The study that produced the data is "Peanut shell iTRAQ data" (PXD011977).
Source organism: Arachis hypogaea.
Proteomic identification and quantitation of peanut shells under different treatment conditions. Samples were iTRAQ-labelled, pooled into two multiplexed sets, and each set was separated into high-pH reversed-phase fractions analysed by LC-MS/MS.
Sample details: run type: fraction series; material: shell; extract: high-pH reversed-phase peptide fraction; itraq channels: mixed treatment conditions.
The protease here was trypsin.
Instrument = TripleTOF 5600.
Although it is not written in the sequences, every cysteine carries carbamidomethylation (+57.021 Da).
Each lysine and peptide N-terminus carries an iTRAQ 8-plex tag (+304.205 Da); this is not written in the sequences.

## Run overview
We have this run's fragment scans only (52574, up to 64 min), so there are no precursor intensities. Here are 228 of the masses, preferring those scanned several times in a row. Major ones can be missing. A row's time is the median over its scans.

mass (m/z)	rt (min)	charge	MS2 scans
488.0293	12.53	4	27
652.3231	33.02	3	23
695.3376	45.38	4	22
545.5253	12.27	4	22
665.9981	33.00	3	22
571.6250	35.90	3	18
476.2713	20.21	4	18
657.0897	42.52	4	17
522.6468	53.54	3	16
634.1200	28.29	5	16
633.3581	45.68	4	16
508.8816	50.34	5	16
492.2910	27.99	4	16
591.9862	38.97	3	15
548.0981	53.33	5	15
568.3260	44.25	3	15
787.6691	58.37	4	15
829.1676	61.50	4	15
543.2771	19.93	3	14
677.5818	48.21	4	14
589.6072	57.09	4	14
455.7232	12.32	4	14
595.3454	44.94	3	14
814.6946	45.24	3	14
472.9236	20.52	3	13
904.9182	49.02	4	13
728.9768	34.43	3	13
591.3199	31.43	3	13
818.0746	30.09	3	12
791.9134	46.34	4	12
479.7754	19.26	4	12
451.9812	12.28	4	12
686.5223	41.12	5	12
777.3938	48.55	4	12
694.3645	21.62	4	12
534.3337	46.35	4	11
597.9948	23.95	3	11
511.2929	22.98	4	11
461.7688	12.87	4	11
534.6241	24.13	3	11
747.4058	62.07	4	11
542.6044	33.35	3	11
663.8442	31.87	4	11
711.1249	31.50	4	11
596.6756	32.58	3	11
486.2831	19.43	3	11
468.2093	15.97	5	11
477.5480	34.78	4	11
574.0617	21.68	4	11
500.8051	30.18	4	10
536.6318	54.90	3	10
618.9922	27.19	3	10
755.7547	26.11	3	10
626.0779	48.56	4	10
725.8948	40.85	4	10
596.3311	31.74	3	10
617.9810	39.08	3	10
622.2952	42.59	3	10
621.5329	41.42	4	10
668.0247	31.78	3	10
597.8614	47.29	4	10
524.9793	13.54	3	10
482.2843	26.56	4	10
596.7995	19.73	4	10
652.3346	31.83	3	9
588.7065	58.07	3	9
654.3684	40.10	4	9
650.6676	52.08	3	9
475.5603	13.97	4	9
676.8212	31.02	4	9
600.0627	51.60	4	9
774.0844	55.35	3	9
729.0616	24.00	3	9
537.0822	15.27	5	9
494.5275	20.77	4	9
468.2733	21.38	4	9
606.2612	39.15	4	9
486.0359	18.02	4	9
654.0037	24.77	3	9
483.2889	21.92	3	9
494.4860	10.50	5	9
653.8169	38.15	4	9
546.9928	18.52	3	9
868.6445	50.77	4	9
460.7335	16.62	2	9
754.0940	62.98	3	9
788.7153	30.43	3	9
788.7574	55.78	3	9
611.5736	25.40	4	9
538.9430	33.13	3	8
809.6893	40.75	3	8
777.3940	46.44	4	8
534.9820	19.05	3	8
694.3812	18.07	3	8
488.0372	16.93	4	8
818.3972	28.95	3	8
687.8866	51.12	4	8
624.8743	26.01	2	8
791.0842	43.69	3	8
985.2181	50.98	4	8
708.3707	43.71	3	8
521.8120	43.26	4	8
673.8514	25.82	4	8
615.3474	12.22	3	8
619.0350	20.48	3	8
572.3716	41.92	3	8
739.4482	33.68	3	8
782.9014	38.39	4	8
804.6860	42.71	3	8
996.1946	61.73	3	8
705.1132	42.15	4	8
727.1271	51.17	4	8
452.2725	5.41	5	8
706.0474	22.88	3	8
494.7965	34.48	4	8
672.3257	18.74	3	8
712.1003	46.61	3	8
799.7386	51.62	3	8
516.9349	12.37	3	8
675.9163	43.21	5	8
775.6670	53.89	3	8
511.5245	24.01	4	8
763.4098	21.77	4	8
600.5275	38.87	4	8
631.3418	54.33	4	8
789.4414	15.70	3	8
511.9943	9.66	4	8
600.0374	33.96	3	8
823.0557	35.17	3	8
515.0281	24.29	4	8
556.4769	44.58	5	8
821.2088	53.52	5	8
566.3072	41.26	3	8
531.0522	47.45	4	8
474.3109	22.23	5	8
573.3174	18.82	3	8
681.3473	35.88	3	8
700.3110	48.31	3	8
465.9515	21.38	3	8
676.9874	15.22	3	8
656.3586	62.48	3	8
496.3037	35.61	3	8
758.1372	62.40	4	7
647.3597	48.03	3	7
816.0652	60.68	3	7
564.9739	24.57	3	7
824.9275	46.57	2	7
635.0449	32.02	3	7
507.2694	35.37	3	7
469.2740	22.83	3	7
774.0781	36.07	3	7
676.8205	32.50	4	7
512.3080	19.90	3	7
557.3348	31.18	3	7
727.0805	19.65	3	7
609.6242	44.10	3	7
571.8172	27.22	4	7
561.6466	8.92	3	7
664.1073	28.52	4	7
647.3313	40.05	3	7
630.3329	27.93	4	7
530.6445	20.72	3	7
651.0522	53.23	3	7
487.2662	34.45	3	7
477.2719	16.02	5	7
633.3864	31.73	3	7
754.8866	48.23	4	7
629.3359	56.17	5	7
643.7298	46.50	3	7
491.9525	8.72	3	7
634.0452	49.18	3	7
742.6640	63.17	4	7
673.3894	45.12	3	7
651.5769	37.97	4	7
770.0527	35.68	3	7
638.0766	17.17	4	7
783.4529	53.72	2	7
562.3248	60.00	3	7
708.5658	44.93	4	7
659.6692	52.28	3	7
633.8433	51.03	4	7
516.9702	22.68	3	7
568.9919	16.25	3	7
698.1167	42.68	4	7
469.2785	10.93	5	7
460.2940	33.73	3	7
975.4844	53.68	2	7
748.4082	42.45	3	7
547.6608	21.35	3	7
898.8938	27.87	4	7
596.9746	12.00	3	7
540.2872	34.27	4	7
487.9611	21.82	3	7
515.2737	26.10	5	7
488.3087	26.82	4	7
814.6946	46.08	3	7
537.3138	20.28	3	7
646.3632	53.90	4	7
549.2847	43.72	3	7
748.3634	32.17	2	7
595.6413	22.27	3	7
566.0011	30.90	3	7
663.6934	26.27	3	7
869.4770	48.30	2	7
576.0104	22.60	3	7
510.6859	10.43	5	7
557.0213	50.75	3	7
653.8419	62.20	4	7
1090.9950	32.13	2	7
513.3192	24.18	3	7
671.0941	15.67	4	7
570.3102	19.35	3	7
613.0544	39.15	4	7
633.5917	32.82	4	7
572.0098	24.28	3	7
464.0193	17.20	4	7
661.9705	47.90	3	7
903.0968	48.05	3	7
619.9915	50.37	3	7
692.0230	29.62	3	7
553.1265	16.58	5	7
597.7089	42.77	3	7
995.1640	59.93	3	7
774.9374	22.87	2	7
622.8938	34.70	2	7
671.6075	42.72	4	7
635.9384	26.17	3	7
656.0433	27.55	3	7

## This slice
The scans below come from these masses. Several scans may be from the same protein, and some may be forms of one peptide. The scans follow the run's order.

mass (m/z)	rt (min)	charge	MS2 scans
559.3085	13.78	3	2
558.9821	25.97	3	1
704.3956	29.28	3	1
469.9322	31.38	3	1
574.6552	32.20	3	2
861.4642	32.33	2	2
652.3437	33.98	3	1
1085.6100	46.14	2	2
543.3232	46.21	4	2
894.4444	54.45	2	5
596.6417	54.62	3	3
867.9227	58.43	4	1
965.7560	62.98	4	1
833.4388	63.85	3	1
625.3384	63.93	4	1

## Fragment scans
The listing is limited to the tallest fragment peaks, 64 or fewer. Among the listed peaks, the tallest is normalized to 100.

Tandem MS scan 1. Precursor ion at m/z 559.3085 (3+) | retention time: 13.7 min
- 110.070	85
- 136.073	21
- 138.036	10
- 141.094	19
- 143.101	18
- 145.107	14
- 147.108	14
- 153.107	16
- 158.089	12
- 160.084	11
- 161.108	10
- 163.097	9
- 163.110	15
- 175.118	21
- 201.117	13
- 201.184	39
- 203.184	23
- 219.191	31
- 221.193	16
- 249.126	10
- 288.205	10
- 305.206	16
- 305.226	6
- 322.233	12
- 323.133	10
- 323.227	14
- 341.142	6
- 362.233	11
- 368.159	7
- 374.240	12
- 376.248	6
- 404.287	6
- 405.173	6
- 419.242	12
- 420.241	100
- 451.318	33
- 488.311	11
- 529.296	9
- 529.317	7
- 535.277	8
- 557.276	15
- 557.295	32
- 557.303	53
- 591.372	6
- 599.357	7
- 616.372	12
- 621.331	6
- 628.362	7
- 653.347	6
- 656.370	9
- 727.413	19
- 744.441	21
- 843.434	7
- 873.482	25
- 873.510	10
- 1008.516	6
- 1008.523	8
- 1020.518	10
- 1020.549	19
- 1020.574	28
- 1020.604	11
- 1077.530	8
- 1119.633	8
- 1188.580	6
Peak annotations:
175.12,y1
288.21,y2
488.31,y4
616.37,y5
744.44,y6
873.48,y7
1020.55,y8
1119.63,y9
420.24,b1
557.30,b2
656.37,b3
1188.58,b7
158.09,y1-NH3
599.36,y5-NH3
727.41,y6-NH3
529.30,a2
628.36,a3
110.07,imm. H
Top hit: DHVFEQQTVLR
Confidence in the match: near certain, 99%
Also possible: n/a

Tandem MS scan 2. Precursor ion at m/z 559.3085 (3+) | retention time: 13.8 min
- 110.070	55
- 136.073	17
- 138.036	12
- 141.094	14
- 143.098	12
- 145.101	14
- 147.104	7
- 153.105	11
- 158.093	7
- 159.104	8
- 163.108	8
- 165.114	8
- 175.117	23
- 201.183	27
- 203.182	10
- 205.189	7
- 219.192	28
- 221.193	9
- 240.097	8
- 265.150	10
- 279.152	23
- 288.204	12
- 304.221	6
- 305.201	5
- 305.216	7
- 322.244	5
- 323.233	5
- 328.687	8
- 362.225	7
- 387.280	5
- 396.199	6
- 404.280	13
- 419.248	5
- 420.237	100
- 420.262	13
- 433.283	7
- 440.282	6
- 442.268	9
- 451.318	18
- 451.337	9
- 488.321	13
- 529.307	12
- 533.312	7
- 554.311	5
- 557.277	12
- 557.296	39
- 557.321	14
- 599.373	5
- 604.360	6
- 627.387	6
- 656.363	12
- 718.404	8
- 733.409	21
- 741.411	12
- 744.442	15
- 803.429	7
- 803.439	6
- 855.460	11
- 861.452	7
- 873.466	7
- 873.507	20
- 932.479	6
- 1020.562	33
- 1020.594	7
Same precursor as scan 1 and at about the same time. Shared peaks include that scan's b2, b3, y1, y2, y4, y6, y7 and y8.
Peak annotations:
175.12,y1
288.20,y2
488.32,y4
744.44,y6
873.47,y7
1020.56,y8
420.24,b1
557.30,b2
279.15,b2^2+
656.36,b3
328.69,b3^2+
803.44,b4
932.48,b5
158.09,y1-NH3
855.46,y7-H2O
529.31,a2
442.27,QTVL internal
110.07,imm. H
305.22,intact tag
Top hit: DHVFEQQTVLR
Confidence in the match: near certain, 99%
Also possible: n/a

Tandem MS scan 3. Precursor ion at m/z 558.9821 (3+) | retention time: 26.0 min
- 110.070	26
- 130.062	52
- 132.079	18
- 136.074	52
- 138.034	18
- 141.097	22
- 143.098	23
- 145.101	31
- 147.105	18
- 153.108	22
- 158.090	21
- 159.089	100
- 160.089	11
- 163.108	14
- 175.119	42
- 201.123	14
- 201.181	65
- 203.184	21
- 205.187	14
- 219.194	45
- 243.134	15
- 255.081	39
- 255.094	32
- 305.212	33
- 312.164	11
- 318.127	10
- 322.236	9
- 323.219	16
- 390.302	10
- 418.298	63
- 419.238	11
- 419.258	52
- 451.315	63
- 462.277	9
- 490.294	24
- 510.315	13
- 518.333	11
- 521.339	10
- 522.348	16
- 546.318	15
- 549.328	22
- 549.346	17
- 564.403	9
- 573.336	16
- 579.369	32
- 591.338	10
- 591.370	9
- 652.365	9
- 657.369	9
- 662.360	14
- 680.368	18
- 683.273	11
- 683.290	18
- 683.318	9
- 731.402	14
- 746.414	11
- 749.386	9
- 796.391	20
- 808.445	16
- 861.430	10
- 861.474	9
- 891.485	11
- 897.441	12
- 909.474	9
Peak annotations:
451.32,y1
522.35,y2
579.37,y3
418.30,b1
549.35,b2
680.37,b3
808.45,b4
909.47,b5
662.36,b3-H2O
891.49,b5-H2O
390.30,a1
521.34,a2
652.37,a3
159.09,imm. W
305.21,intact tag
Top hit: LMMQTWGAK via the M+1 peak
Confidence in the match: near certain, 99%
Also possible: n/a

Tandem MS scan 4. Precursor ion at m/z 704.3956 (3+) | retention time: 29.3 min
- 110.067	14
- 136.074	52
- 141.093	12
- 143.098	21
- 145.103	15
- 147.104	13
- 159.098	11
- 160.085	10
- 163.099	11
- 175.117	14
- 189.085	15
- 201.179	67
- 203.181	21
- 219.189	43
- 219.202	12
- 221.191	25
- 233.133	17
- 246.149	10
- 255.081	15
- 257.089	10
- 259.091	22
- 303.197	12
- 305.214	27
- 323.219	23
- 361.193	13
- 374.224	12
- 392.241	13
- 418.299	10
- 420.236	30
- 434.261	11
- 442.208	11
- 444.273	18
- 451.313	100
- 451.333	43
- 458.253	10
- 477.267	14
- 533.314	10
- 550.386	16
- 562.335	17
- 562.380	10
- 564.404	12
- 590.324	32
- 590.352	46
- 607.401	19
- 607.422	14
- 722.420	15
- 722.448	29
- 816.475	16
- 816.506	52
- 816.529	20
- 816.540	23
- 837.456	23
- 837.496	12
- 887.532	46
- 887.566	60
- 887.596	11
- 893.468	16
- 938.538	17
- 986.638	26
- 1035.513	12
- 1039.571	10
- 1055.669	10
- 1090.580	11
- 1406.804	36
Peak annotations:
451.31,y1
550.39,y2
607.40,y3
420.24,b1
477.27,b2
590.35,b3
816.51,b5
887.57,b6
986.64,b7
837.50,y14-H2O^2+
392.24,a1
305.21,intact tag
Top hit: DGILLAVSTTDNGVK
Confidence in the match: near certain, 99%
Also possible: n/a

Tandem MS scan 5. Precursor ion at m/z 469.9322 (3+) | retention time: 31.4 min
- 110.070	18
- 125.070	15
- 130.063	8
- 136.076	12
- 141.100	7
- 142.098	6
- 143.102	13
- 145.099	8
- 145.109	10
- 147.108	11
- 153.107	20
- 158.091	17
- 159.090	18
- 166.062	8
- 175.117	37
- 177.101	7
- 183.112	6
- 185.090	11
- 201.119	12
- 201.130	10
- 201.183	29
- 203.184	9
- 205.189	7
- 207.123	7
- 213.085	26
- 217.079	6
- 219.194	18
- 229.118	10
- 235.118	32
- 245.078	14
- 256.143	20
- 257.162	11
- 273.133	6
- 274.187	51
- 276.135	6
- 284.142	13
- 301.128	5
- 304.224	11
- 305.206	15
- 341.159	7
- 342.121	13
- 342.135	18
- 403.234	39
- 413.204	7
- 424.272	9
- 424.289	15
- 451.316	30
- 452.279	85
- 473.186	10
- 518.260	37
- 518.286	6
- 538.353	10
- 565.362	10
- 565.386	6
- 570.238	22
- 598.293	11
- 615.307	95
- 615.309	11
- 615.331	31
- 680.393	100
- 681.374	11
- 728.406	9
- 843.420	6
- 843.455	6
Peak annotations:
175.12,y1
274.19,y2
403.23,y3
518.26,y4
615.31,y5
728.41,y6
843.42,y7
452.28,b1
565.36,b2
680.39,b3
158.09,y1-NH3
257.16,y2-NH3
598.29,y5-NH3
413.20,y7-H2O^2+
424.29,a1
Top hit: FIDIPDEVR
Confidence in the match: near certain, 99%
Also possible: n/a

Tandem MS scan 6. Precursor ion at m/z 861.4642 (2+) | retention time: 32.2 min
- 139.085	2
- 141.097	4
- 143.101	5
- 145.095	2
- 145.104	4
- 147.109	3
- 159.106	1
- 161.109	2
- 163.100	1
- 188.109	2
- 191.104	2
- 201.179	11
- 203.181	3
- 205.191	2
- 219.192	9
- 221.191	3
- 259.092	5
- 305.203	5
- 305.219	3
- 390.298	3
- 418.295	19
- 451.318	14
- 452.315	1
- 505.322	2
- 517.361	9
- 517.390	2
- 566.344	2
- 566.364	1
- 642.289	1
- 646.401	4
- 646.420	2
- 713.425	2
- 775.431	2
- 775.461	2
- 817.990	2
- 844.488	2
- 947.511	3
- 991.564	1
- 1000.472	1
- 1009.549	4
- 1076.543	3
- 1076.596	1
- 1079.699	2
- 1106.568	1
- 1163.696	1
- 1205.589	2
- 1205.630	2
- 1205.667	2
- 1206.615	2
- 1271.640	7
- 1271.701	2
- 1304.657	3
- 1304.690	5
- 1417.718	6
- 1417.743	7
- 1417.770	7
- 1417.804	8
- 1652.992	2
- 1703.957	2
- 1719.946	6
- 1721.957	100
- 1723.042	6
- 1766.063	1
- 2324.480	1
Peak annotations:
451.32,y1
566.34,y2
713.43,y3
947.51,y5
1076.54,y6
1205.59,y7
1304.66,y8
418.30,b1
517.36,b2
646.40,b3
775.46,b4
1009.55,b6
1271.64,b8
844.49,b5-H2O
390.30,a1
1721.96,prec
Top hit: LVEESFFDK
Confidence in the match: near certain, 99%
Also possible: n/a

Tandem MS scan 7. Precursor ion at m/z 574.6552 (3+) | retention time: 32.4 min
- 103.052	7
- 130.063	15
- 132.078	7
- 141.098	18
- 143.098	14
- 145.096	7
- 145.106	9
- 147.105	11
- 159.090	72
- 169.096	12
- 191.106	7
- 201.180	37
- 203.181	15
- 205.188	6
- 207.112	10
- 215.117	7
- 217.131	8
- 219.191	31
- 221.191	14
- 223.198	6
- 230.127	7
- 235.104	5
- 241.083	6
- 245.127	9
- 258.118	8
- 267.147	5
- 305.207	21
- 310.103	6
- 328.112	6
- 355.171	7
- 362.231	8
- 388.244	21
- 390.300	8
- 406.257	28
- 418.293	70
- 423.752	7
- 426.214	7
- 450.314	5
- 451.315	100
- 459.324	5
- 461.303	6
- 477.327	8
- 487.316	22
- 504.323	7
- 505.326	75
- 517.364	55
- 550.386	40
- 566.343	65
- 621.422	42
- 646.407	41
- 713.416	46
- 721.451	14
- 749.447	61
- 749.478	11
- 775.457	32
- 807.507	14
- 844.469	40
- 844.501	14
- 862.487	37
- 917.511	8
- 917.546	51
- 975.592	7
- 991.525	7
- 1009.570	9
The same neutral mass as scan 6, in a different charge state and at about the same time. Shared peaks include scan 6's b1, b2, b3, b4, b6, y1, y2 and y3.
Peak annotations:
451.32,y1
566.34,y2
713.42,y3
418.29,b1
517.36,b2
646.41,b3
775.46,b4
862.49,b5
1009.57,b6
844.47,b5-H2O
991.53,b6-H2O
390.30,a1
Top hit: LVEESFFDK
Confidence in the match: near certain, 99%
Also possible: n/a

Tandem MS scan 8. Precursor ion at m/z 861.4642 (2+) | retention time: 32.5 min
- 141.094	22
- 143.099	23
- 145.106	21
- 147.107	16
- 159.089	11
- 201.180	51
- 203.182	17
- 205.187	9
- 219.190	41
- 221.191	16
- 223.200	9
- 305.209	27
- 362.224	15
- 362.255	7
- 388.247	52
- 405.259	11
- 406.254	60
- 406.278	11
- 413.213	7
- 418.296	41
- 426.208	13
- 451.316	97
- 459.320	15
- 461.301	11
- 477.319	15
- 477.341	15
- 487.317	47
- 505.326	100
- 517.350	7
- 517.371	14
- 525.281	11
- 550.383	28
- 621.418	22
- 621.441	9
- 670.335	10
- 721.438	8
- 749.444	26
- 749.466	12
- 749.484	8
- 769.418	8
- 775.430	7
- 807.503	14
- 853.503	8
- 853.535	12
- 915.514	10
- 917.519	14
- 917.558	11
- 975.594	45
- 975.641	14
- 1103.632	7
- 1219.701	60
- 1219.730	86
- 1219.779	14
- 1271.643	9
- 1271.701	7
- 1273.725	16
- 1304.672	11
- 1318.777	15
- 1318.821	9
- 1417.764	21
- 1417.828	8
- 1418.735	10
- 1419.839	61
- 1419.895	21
Same precursor as scan 6 and at about the same time. The peaks in common include that scan's b1, b2, b8, y1 and y8.
Peak annotations:
451.32,y1
1304.67,y8
418.30,b1
517.37,b2
1271.64,b8
Top hit: LVEESFFDK
Confidence in the match: toss-up, 55%
Also possible: n/a

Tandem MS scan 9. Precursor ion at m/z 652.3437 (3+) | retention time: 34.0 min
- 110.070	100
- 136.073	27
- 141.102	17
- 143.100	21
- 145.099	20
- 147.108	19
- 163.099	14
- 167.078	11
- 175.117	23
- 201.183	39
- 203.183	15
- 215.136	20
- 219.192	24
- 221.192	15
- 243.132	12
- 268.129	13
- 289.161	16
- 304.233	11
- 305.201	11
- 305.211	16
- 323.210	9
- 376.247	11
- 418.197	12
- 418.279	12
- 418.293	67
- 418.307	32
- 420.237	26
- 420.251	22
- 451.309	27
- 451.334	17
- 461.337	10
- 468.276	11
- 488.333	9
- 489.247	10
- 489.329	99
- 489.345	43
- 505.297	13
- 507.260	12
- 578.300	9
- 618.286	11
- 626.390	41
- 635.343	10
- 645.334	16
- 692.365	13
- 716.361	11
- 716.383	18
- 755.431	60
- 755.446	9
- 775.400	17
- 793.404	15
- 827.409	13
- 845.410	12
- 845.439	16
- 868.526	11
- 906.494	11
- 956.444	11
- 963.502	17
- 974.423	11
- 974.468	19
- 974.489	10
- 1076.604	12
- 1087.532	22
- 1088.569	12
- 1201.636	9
Peak annotations:
175.12,y1
289.16,y2
418.20,y3
645.33,y5
716.36,y6
845.41,y7
974.47,y8
1087.53,y9
418.29,b1
489.33,b2
626.39,b3
755.43,b4
868.53,b5
827.41,y7-H2O
956.44,y8-H2O
461.34,a2
215.14,EI-CO internal
243.13,EI internal
110.07,imm. H
305.21,intact tag
Top hit: LAHEILEEANLENR
Confidence in the match: near certain, 99%
Also possible: n/a

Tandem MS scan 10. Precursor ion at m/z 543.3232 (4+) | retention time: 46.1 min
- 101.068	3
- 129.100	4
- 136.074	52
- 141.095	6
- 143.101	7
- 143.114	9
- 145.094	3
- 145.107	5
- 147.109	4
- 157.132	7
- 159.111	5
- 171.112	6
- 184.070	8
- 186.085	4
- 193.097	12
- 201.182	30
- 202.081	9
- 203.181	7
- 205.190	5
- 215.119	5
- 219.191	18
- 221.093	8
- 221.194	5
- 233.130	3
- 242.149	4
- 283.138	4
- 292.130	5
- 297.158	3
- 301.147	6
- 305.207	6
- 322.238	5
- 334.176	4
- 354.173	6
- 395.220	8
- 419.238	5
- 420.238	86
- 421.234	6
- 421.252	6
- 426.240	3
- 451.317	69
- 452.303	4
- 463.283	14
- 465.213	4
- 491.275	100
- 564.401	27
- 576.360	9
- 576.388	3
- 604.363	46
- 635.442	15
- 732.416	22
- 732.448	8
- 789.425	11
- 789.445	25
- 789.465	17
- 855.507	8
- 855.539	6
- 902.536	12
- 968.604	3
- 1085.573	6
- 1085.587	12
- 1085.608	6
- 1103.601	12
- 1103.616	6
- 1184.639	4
Peak annotations:
451.32,y1
564.40,y2
635.44,y3
855.54,y5
968.60,y6
420.24,b1
491.28,b2
604.36,b3
732.42,b4
789.45,b5
902.54,b6
1103.60,b8
1085.59,b8-H2O
1184.64,b9-H2O
463.28,a2
576.36,a3
171.11,GL internal
184.07,NS-H2O internal
193.10,GY-CO internal
202.08,NS internal
221.09,GY internal
242.15,LQ internal
292.13,GYA internal
334.18,IGY internal
136.07,imm. Y
Top hit: DALQGLNSVIGYAIK
Confidence in the match: near certain, 99%
Also possible: n/a

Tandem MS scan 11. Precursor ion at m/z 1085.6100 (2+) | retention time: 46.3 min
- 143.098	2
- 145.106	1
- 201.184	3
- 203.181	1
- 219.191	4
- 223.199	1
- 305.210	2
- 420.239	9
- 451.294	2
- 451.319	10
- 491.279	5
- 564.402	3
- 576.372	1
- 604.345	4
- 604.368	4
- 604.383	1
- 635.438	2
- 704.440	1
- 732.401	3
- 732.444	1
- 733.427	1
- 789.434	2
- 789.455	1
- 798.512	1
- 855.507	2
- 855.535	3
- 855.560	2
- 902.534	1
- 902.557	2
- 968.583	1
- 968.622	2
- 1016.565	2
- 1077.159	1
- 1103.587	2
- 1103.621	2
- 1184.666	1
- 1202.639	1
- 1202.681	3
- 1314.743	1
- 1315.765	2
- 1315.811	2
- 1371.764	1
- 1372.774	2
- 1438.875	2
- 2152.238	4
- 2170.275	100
The same neutral mass as scan 10, in a different charge state and at about the same time. Shared peaks include that scan's b5, b6, b8, y1, y2, y3, y5 and y6.
Peak annotations:
451.32,y1
564.40,y2
635.44,y3
798.51,y4
855.54,y5
968.62,y6
1438.88,y11
420.24,b1
491.28,b2
604.37,b3
789.43,b5
902.53,b6
1016.57,b7
1103.59,b8
1202.68,b9
1315.77,b10
1372.77,b11
1184.67,b9-H2O
576.37,a3
2170.28,prec
Top hit: DALQGLNSVIGYAIK
Confidence in the match: near certain, 99%
Also possible: n/a

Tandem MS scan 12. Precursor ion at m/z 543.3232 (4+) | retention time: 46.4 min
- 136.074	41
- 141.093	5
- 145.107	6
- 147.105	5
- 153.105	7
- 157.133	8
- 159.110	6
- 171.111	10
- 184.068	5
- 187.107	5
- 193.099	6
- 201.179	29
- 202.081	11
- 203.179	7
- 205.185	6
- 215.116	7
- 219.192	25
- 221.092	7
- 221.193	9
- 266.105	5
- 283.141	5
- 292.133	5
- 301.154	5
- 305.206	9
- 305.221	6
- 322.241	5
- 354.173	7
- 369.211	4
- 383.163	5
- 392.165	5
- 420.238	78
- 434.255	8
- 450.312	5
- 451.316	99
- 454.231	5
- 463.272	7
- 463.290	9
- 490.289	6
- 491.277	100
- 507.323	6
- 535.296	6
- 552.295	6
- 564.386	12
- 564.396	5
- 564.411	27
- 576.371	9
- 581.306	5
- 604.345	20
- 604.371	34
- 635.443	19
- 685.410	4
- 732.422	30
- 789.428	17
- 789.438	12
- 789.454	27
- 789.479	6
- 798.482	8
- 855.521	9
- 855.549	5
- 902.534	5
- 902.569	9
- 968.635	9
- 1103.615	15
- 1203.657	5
The same precursor as scan 10 and at about the same time. The peaks in common include that scan's b4, b5, b6, b8, y1, y2, y3 and y5.
Peak annotations:
451.32,y1
564.40,y2
635.44,y3
855.52,y5
420.24,b1
491.28,b2
604.37,b3
732.42,b4
789.44,b5
902.53,b6
1103.62,b8
463.29,a2
576.37,a3
171.11,GL internal
187.11,SV internal
193.10,GY-CO internal
202.08,NS internal
221.09,GY internal
136.07,imm. Y
Top hit: DALQGLNSVIGYAIK
Confidence in the match: near certain, 99%
Also possible: n/a

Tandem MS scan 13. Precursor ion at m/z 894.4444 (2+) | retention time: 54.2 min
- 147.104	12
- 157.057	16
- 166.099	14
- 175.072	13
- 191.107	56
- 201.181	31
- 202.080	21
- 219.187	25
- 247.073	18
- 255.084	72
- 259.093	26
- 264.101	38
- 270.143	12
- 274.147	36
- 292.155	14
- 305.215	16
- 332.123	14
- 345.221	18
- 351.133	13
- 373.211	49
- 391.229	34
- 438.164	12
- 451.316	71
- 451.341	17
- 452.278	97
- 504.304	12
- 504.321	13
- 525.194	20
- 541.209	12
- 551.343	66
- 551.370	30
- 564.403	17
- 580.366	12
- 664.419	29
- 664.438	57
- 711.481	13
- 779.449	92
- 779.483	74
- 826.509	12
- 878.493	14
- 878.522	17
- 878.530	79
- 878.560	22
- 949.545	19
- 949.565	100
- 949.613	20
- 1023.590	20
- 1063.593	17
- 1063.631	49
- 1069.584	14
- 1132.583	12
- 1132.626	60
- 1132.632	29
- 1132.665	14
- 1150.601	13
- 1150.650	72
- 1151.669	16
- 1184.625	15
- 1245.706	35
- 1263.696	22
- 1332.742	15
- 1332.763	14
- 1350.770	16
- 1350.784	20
Peak annotations:
264.10,y2
351.13,y3
438.16,y4
525.19,y5
452.28,b1
551.34,b2
664.44,b3
779.45,b4
878.53,b5
949.57,b6
1063.59,b7
1150.65,b8
1350.77,b10
247.07,y2-NH3
1132.63,b8-H2O
1245.71,b9-H2O
1332.74,b10-H2O
175.07,SS internal
202.08,NS internal
Top hit: FVIDVANSLSSSNM
Confidence in the match: near certain, 99%
Also possible: n/a

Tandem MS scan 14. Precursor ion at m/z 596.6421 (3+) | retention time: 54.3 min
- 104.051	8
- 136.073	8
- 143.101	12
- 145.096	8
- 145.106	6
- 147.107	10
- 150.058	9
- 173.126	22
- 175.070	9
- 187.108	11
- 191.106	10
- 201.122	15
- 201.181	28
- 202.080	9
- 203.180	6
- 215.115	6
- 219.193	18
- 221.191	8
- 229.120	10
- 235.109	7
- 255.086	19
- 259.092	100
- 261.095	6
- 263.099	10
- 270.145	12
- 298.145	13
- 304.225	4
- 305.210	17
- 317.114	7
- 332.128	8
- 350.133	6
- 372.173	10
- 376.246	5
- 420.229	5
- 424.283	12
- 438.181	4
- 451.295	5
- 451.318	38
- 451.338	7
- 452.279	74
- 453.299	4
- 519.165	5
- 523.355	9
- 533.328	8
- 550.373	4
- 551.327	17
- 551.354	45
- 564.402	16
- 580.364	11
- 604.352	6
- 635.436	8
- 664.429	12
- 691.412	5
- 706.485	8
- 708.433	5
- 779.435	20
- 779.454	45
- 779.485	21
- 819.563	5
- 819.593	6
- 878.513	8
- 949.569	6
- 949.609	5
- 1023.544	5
The same neutral mass as scan 13, in a different charge state and at about the same time. Shared peaks include scan 13's b1, b2, b3, b4, b5 and b6.
Peak annotations:
150.06,y1
452.28,b1
551.35,b2
664.43,b3
779.45,b4
878.51,b5
949.57,b6
424.28,a1
523.36,a2
104.05,imm. M
305.21,intact tag
Top hit: FVIDVANSLSSSNM
Confidence in the match: near certain, 99%
Also possible: n/a

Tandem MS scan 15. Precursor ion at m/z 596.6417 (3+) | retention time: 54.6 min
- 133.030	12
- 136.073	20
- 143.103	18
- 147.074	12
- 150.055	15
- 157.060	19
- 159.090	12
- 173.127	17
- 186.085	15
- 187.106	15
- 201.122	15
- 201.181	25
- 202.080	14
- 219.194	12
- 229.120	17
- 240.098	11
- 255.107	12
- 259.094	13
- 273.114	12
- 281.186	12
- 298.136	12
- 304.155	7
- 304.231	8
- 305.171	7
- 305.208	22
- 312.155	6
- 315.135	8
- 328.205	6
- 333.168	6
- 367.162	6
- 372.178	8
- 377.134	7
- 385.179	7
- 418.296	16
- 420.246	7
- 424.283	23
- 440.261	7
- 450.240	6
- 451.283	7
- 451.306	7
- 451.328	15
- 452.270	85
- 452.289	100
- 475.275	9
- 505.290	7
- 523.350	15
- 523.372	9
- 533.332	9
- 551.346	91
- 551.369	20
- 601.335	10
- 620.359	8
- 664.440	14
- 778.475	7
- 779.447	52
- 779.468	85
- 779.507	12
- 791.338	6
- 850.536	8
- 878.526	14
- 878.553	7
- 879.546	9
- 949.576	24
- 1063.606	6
Same precursor as scan 14 and at about the same time. The peaks in common include scan 14's b1, b2, b3, b4, b5 and b6.
Peak annotations:
452.29,b1
551.35,b2
664.44,b3
779.47,b4
878.53,b5
949.58,b6
1063.61,b7
533.33,b2-H2O
424.28,a1
523.35,a2
850.54,a5
Top hit: FVIDVANSLSSSNM
Confidence in the match: near certain, 98%
Also possible: n/a

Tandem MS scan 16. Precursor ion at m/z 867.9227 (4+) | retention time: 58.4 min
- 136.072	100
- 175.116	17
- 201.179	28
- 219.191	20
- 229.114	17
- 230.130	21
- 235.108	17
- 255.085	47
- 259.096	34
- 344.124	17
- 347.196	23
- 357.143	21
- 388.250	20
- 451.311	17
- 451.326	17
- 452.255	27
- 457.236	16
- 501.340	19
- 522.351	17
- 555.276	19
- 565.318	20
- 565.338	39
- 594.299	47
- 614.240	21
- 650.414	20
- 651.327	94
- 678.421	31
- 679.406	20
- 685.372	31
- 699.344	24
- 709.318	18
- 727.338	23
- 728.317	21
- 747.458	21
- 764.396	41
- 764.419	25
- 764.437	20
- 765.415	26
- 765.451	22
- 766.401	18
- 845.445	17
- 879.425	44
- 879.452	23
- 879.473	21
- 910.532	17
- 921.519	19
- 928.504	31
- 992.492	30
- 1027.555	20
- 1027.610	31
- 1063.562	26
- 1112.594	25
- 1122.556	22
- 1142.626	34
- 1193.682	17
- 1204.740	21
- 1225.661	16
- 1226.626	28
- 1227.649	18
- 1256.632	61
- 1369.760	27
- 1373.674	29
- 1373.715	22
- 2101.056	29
Peak annotations:
175.12,y1
594.30,y5
651.33,y6
764.40,y7
879.43,y8
1063.56,y10
1226.63,y11
1373.67,y12
452.26,b1
565.34,b2
678.42,b3
765.45,b4
928.50,b5
1142.63,b7
1256.63,b8
1369.76,b9
501.34,b2-CH4SO
650.41,a3
357.14,PSGD internal
Top hit: M(+15.99)LISYVDNLPSGDEAGLFYALDLGGTNFR
Confidence in the match: near certain, 99%
Also possible: n/a

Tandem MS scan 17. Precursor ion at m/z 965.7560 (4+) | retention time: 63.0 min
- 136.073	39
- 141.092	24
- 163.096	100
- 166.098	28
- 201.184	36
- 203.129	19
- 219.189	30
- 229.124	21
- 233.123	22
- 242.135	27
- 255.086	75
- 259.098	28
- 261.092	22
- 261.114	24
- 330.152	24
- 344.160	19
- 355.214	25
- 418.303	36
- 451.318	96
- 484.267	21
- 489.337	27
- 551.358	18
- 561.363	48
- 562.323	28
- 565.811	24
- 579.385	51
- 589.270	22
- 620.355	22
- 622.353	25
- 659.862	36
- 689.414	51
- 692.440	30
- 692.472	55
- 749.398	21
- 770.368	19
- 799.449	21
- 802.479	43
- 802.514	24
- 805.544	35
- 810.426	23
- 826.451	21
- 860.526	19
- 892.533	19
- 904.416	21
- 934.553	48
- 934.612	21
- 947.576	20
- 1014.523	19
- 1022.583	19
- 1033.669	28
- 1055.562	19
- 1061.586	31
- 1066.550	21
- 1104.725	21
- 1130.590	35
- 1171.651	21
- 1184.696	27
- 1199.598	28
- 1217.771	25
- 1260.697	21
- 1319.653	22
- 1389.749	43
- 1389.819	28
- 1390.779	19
Peak annotations:
451.32,y1
579.39,y2
692.47,y3
805.54,y4
1033.67,y6
1217.77,y8
418.30,b1
489.34,b2
689.41,b4
802.51,b5
1061.59,b8
1389.75,b12
1130.59,b9-H2O
344.16,ASNA internal
136.07,imm. Y
Top hit: IAAELGSDSLGAYVISM(+15.99)ASNASDVLAVELLQK
Confidence in the match: very likely, 90%
Also possible: n/a

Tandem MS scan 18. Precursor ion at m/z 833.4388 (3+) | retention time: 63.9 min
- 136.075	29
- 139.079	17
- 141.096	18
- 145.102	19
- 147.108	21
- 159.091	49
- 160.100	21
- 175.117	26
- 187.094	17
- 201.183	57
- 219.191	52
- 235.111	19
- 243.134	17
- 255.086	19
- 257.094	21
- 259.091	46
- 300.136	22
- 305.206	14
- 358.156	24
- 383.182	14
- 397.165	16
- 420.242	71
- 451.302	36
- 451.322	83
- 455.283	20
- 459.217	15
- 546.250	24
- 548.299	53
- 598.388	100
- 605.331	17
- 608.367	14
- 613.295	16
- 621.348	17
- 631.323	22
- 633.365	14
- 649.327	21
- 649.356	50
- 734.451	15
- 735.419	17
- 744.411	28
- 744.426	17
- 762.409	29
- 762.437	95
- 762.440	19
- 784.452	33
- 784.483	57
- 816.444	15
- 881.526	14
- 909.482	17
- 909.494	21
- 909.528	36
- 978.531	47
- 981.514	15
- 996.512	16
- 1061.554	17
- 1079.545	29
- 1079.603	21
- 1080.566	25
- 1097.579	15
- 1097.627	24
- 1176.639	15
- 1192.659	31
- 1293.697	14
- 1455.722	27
Peak annotations:
451.32,y1
598.39,y2
784.45,y3
420.24,b1
548.30,b2
649.36,b3
762.44,b4
909.49,b5
996.51,b6
1097.58,b7
631.32,b3-H2O
744.43,b4-H2O
978.53,b6-H2O
1080.57,b7-NH3
1192.66,b8-H2O
621.35,a3
243.13,IE internal
159.09,imm. W
Top hit: DQTLFSTIEDFLWFK
Confidence in the match: near certain, 99%
Also possible: n/a

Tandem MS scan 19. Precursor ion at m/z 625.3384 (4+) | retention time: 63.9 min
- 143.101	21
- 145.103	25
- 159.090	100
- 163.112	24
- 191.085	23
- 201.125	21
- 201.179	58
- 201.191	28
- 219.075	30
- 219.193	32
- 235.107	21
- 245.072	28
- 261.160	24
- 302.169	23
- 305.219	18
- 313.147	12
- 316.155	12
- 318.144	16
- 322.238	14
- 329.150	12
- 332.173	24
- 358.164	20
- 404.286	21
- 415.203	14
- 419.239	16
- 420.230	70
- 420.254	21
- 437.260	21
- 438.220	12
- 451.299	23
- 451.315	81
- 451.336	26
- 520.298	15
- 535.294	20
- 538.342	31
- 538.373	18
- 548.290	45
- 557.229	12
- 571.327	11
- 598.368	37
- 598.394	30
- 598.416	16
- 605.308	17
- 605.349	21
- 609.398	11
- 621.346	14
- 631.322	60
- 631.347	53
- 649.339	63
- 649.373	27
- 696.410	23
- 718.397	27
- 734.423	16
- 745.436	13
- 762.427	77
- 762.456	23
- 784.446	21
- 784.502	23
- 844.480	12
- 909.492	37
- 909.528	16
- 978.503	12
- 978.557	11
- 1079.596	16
The same neutral mass as scan 18, at another charge and at about the same time. Shared peaks include that scan's b2, b4, b5, y1, y2 and y3.
Peak annotations:
451.32,y1
598.39,y2
784.45,y3
420.23,b1
548.29,b2
649.34,b3
762.43,b4
909.49,b5
571.33,y6-H2O^2+
631.32,b3-H2O
978.50,b6-H2O
520.30,a2
621.35,a3
302.17,STI internal
159.09,imm. W
Top hit: DQTLFSTIEDFLWFK
Confidence in the match: very likely, 90%
Also possible: n/a

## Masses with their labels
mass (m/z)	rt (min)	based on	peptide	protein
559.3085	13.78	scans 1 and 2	DHVFEQQTVLR	Nuclear pore protein (A0A445BYJ1)
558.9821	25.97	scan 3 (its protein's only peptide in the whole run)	LMMQTWGAK via the M+1 peak	tryptophan synthase (A0A444X989) (rests on one peptide)
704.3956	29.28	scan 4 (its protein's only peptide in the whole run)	DGILLAVSTTDNGVK	CTLH domain-containing protein (A0A445EMG6) (rests on one peptide)
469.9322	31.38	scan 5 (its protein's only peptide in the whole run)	FIDIPDEVR	tryptophan synthase (A0A444X989) (rests on one peptide)
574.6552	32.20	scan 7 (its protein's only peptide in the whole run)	LVEESFFDK	Ubiquitin carboxyl-terminal hydrolase (A0A445ASA2) (rests on one peptide)
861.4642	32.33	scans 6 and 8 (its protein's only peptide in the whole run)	LVEESFFDK	Ubiquitin carboxyl-terminal hydrolase (A0A445ASA2) (rests on one peptide)
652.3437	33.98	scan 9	LAHEILEEANLENR	phosphoenolpyruvate carboxylase (A0A445BCL2)
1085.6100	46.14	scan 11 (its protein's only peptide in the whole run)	DALQGLNSVIGYAIK	diaminopimelate decarboxylase (A0A444X8L1) (rests on one peptide)
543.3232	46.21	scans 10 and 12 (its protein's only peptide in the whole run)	DALQGLNSVIGYAIK	diaminopimelate decarboxylase (A0A444X8L1) (rests on one peptide)
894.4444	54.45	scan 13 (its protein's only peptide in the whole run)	FVIDVANSLSSSNM	Enoyl reductase (ER) domain-containing protein (A0A444ZXU4) (rests on one peptide)
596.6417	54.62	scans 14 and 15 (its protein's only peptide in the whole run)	FVIDVANSLSSSNM	Enoyl reductase (ER) domain-containing protein (A0A444ZXU4) (rests on one peptide)
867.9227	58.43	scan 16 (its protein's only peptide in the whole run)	M(+15.99)LISYVDNLPSGDEAGLFYALDLGGTNFR	Phosphotransferase (A0A445DXW4) (rests on one peptide)
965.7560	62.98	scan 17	IAAELGSDSLGAYVISM(+15.99)ASNASDVLAVELLQK	phosphoenolpyruvate carboxylase (A0A445BCL2)
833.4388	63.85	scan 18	DQTLFSTIEDFLWFK	Nuclear pore protein (A0A445BYJ1)
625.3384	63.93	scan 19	DQTLFSTIEDFLWFK	Nuclear pore protein (A0A445BYJ1)

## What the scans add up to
- Scans 1, 2, 18 and 19: 2 peptides of Nuclear pore protein (Ahy_A08g040229, A0A445BYJ1). These scans cover residues 439-453 and 741-751 of its 858 residues.
- Scans 3 and 5: 2 peptides of tryptophan synthase (Ahy_B10g105933, A0A444X989). These scans cover residues 111-119 and 220-228 of its 501 residues.
- Scans 9 and 17: 2 peptides of phosphoenolpyruvate carboxylase (Ahy_A09g041379, A0A445BCL2). These scans cover residues 379-392 and 662-693 of its 1096 residues.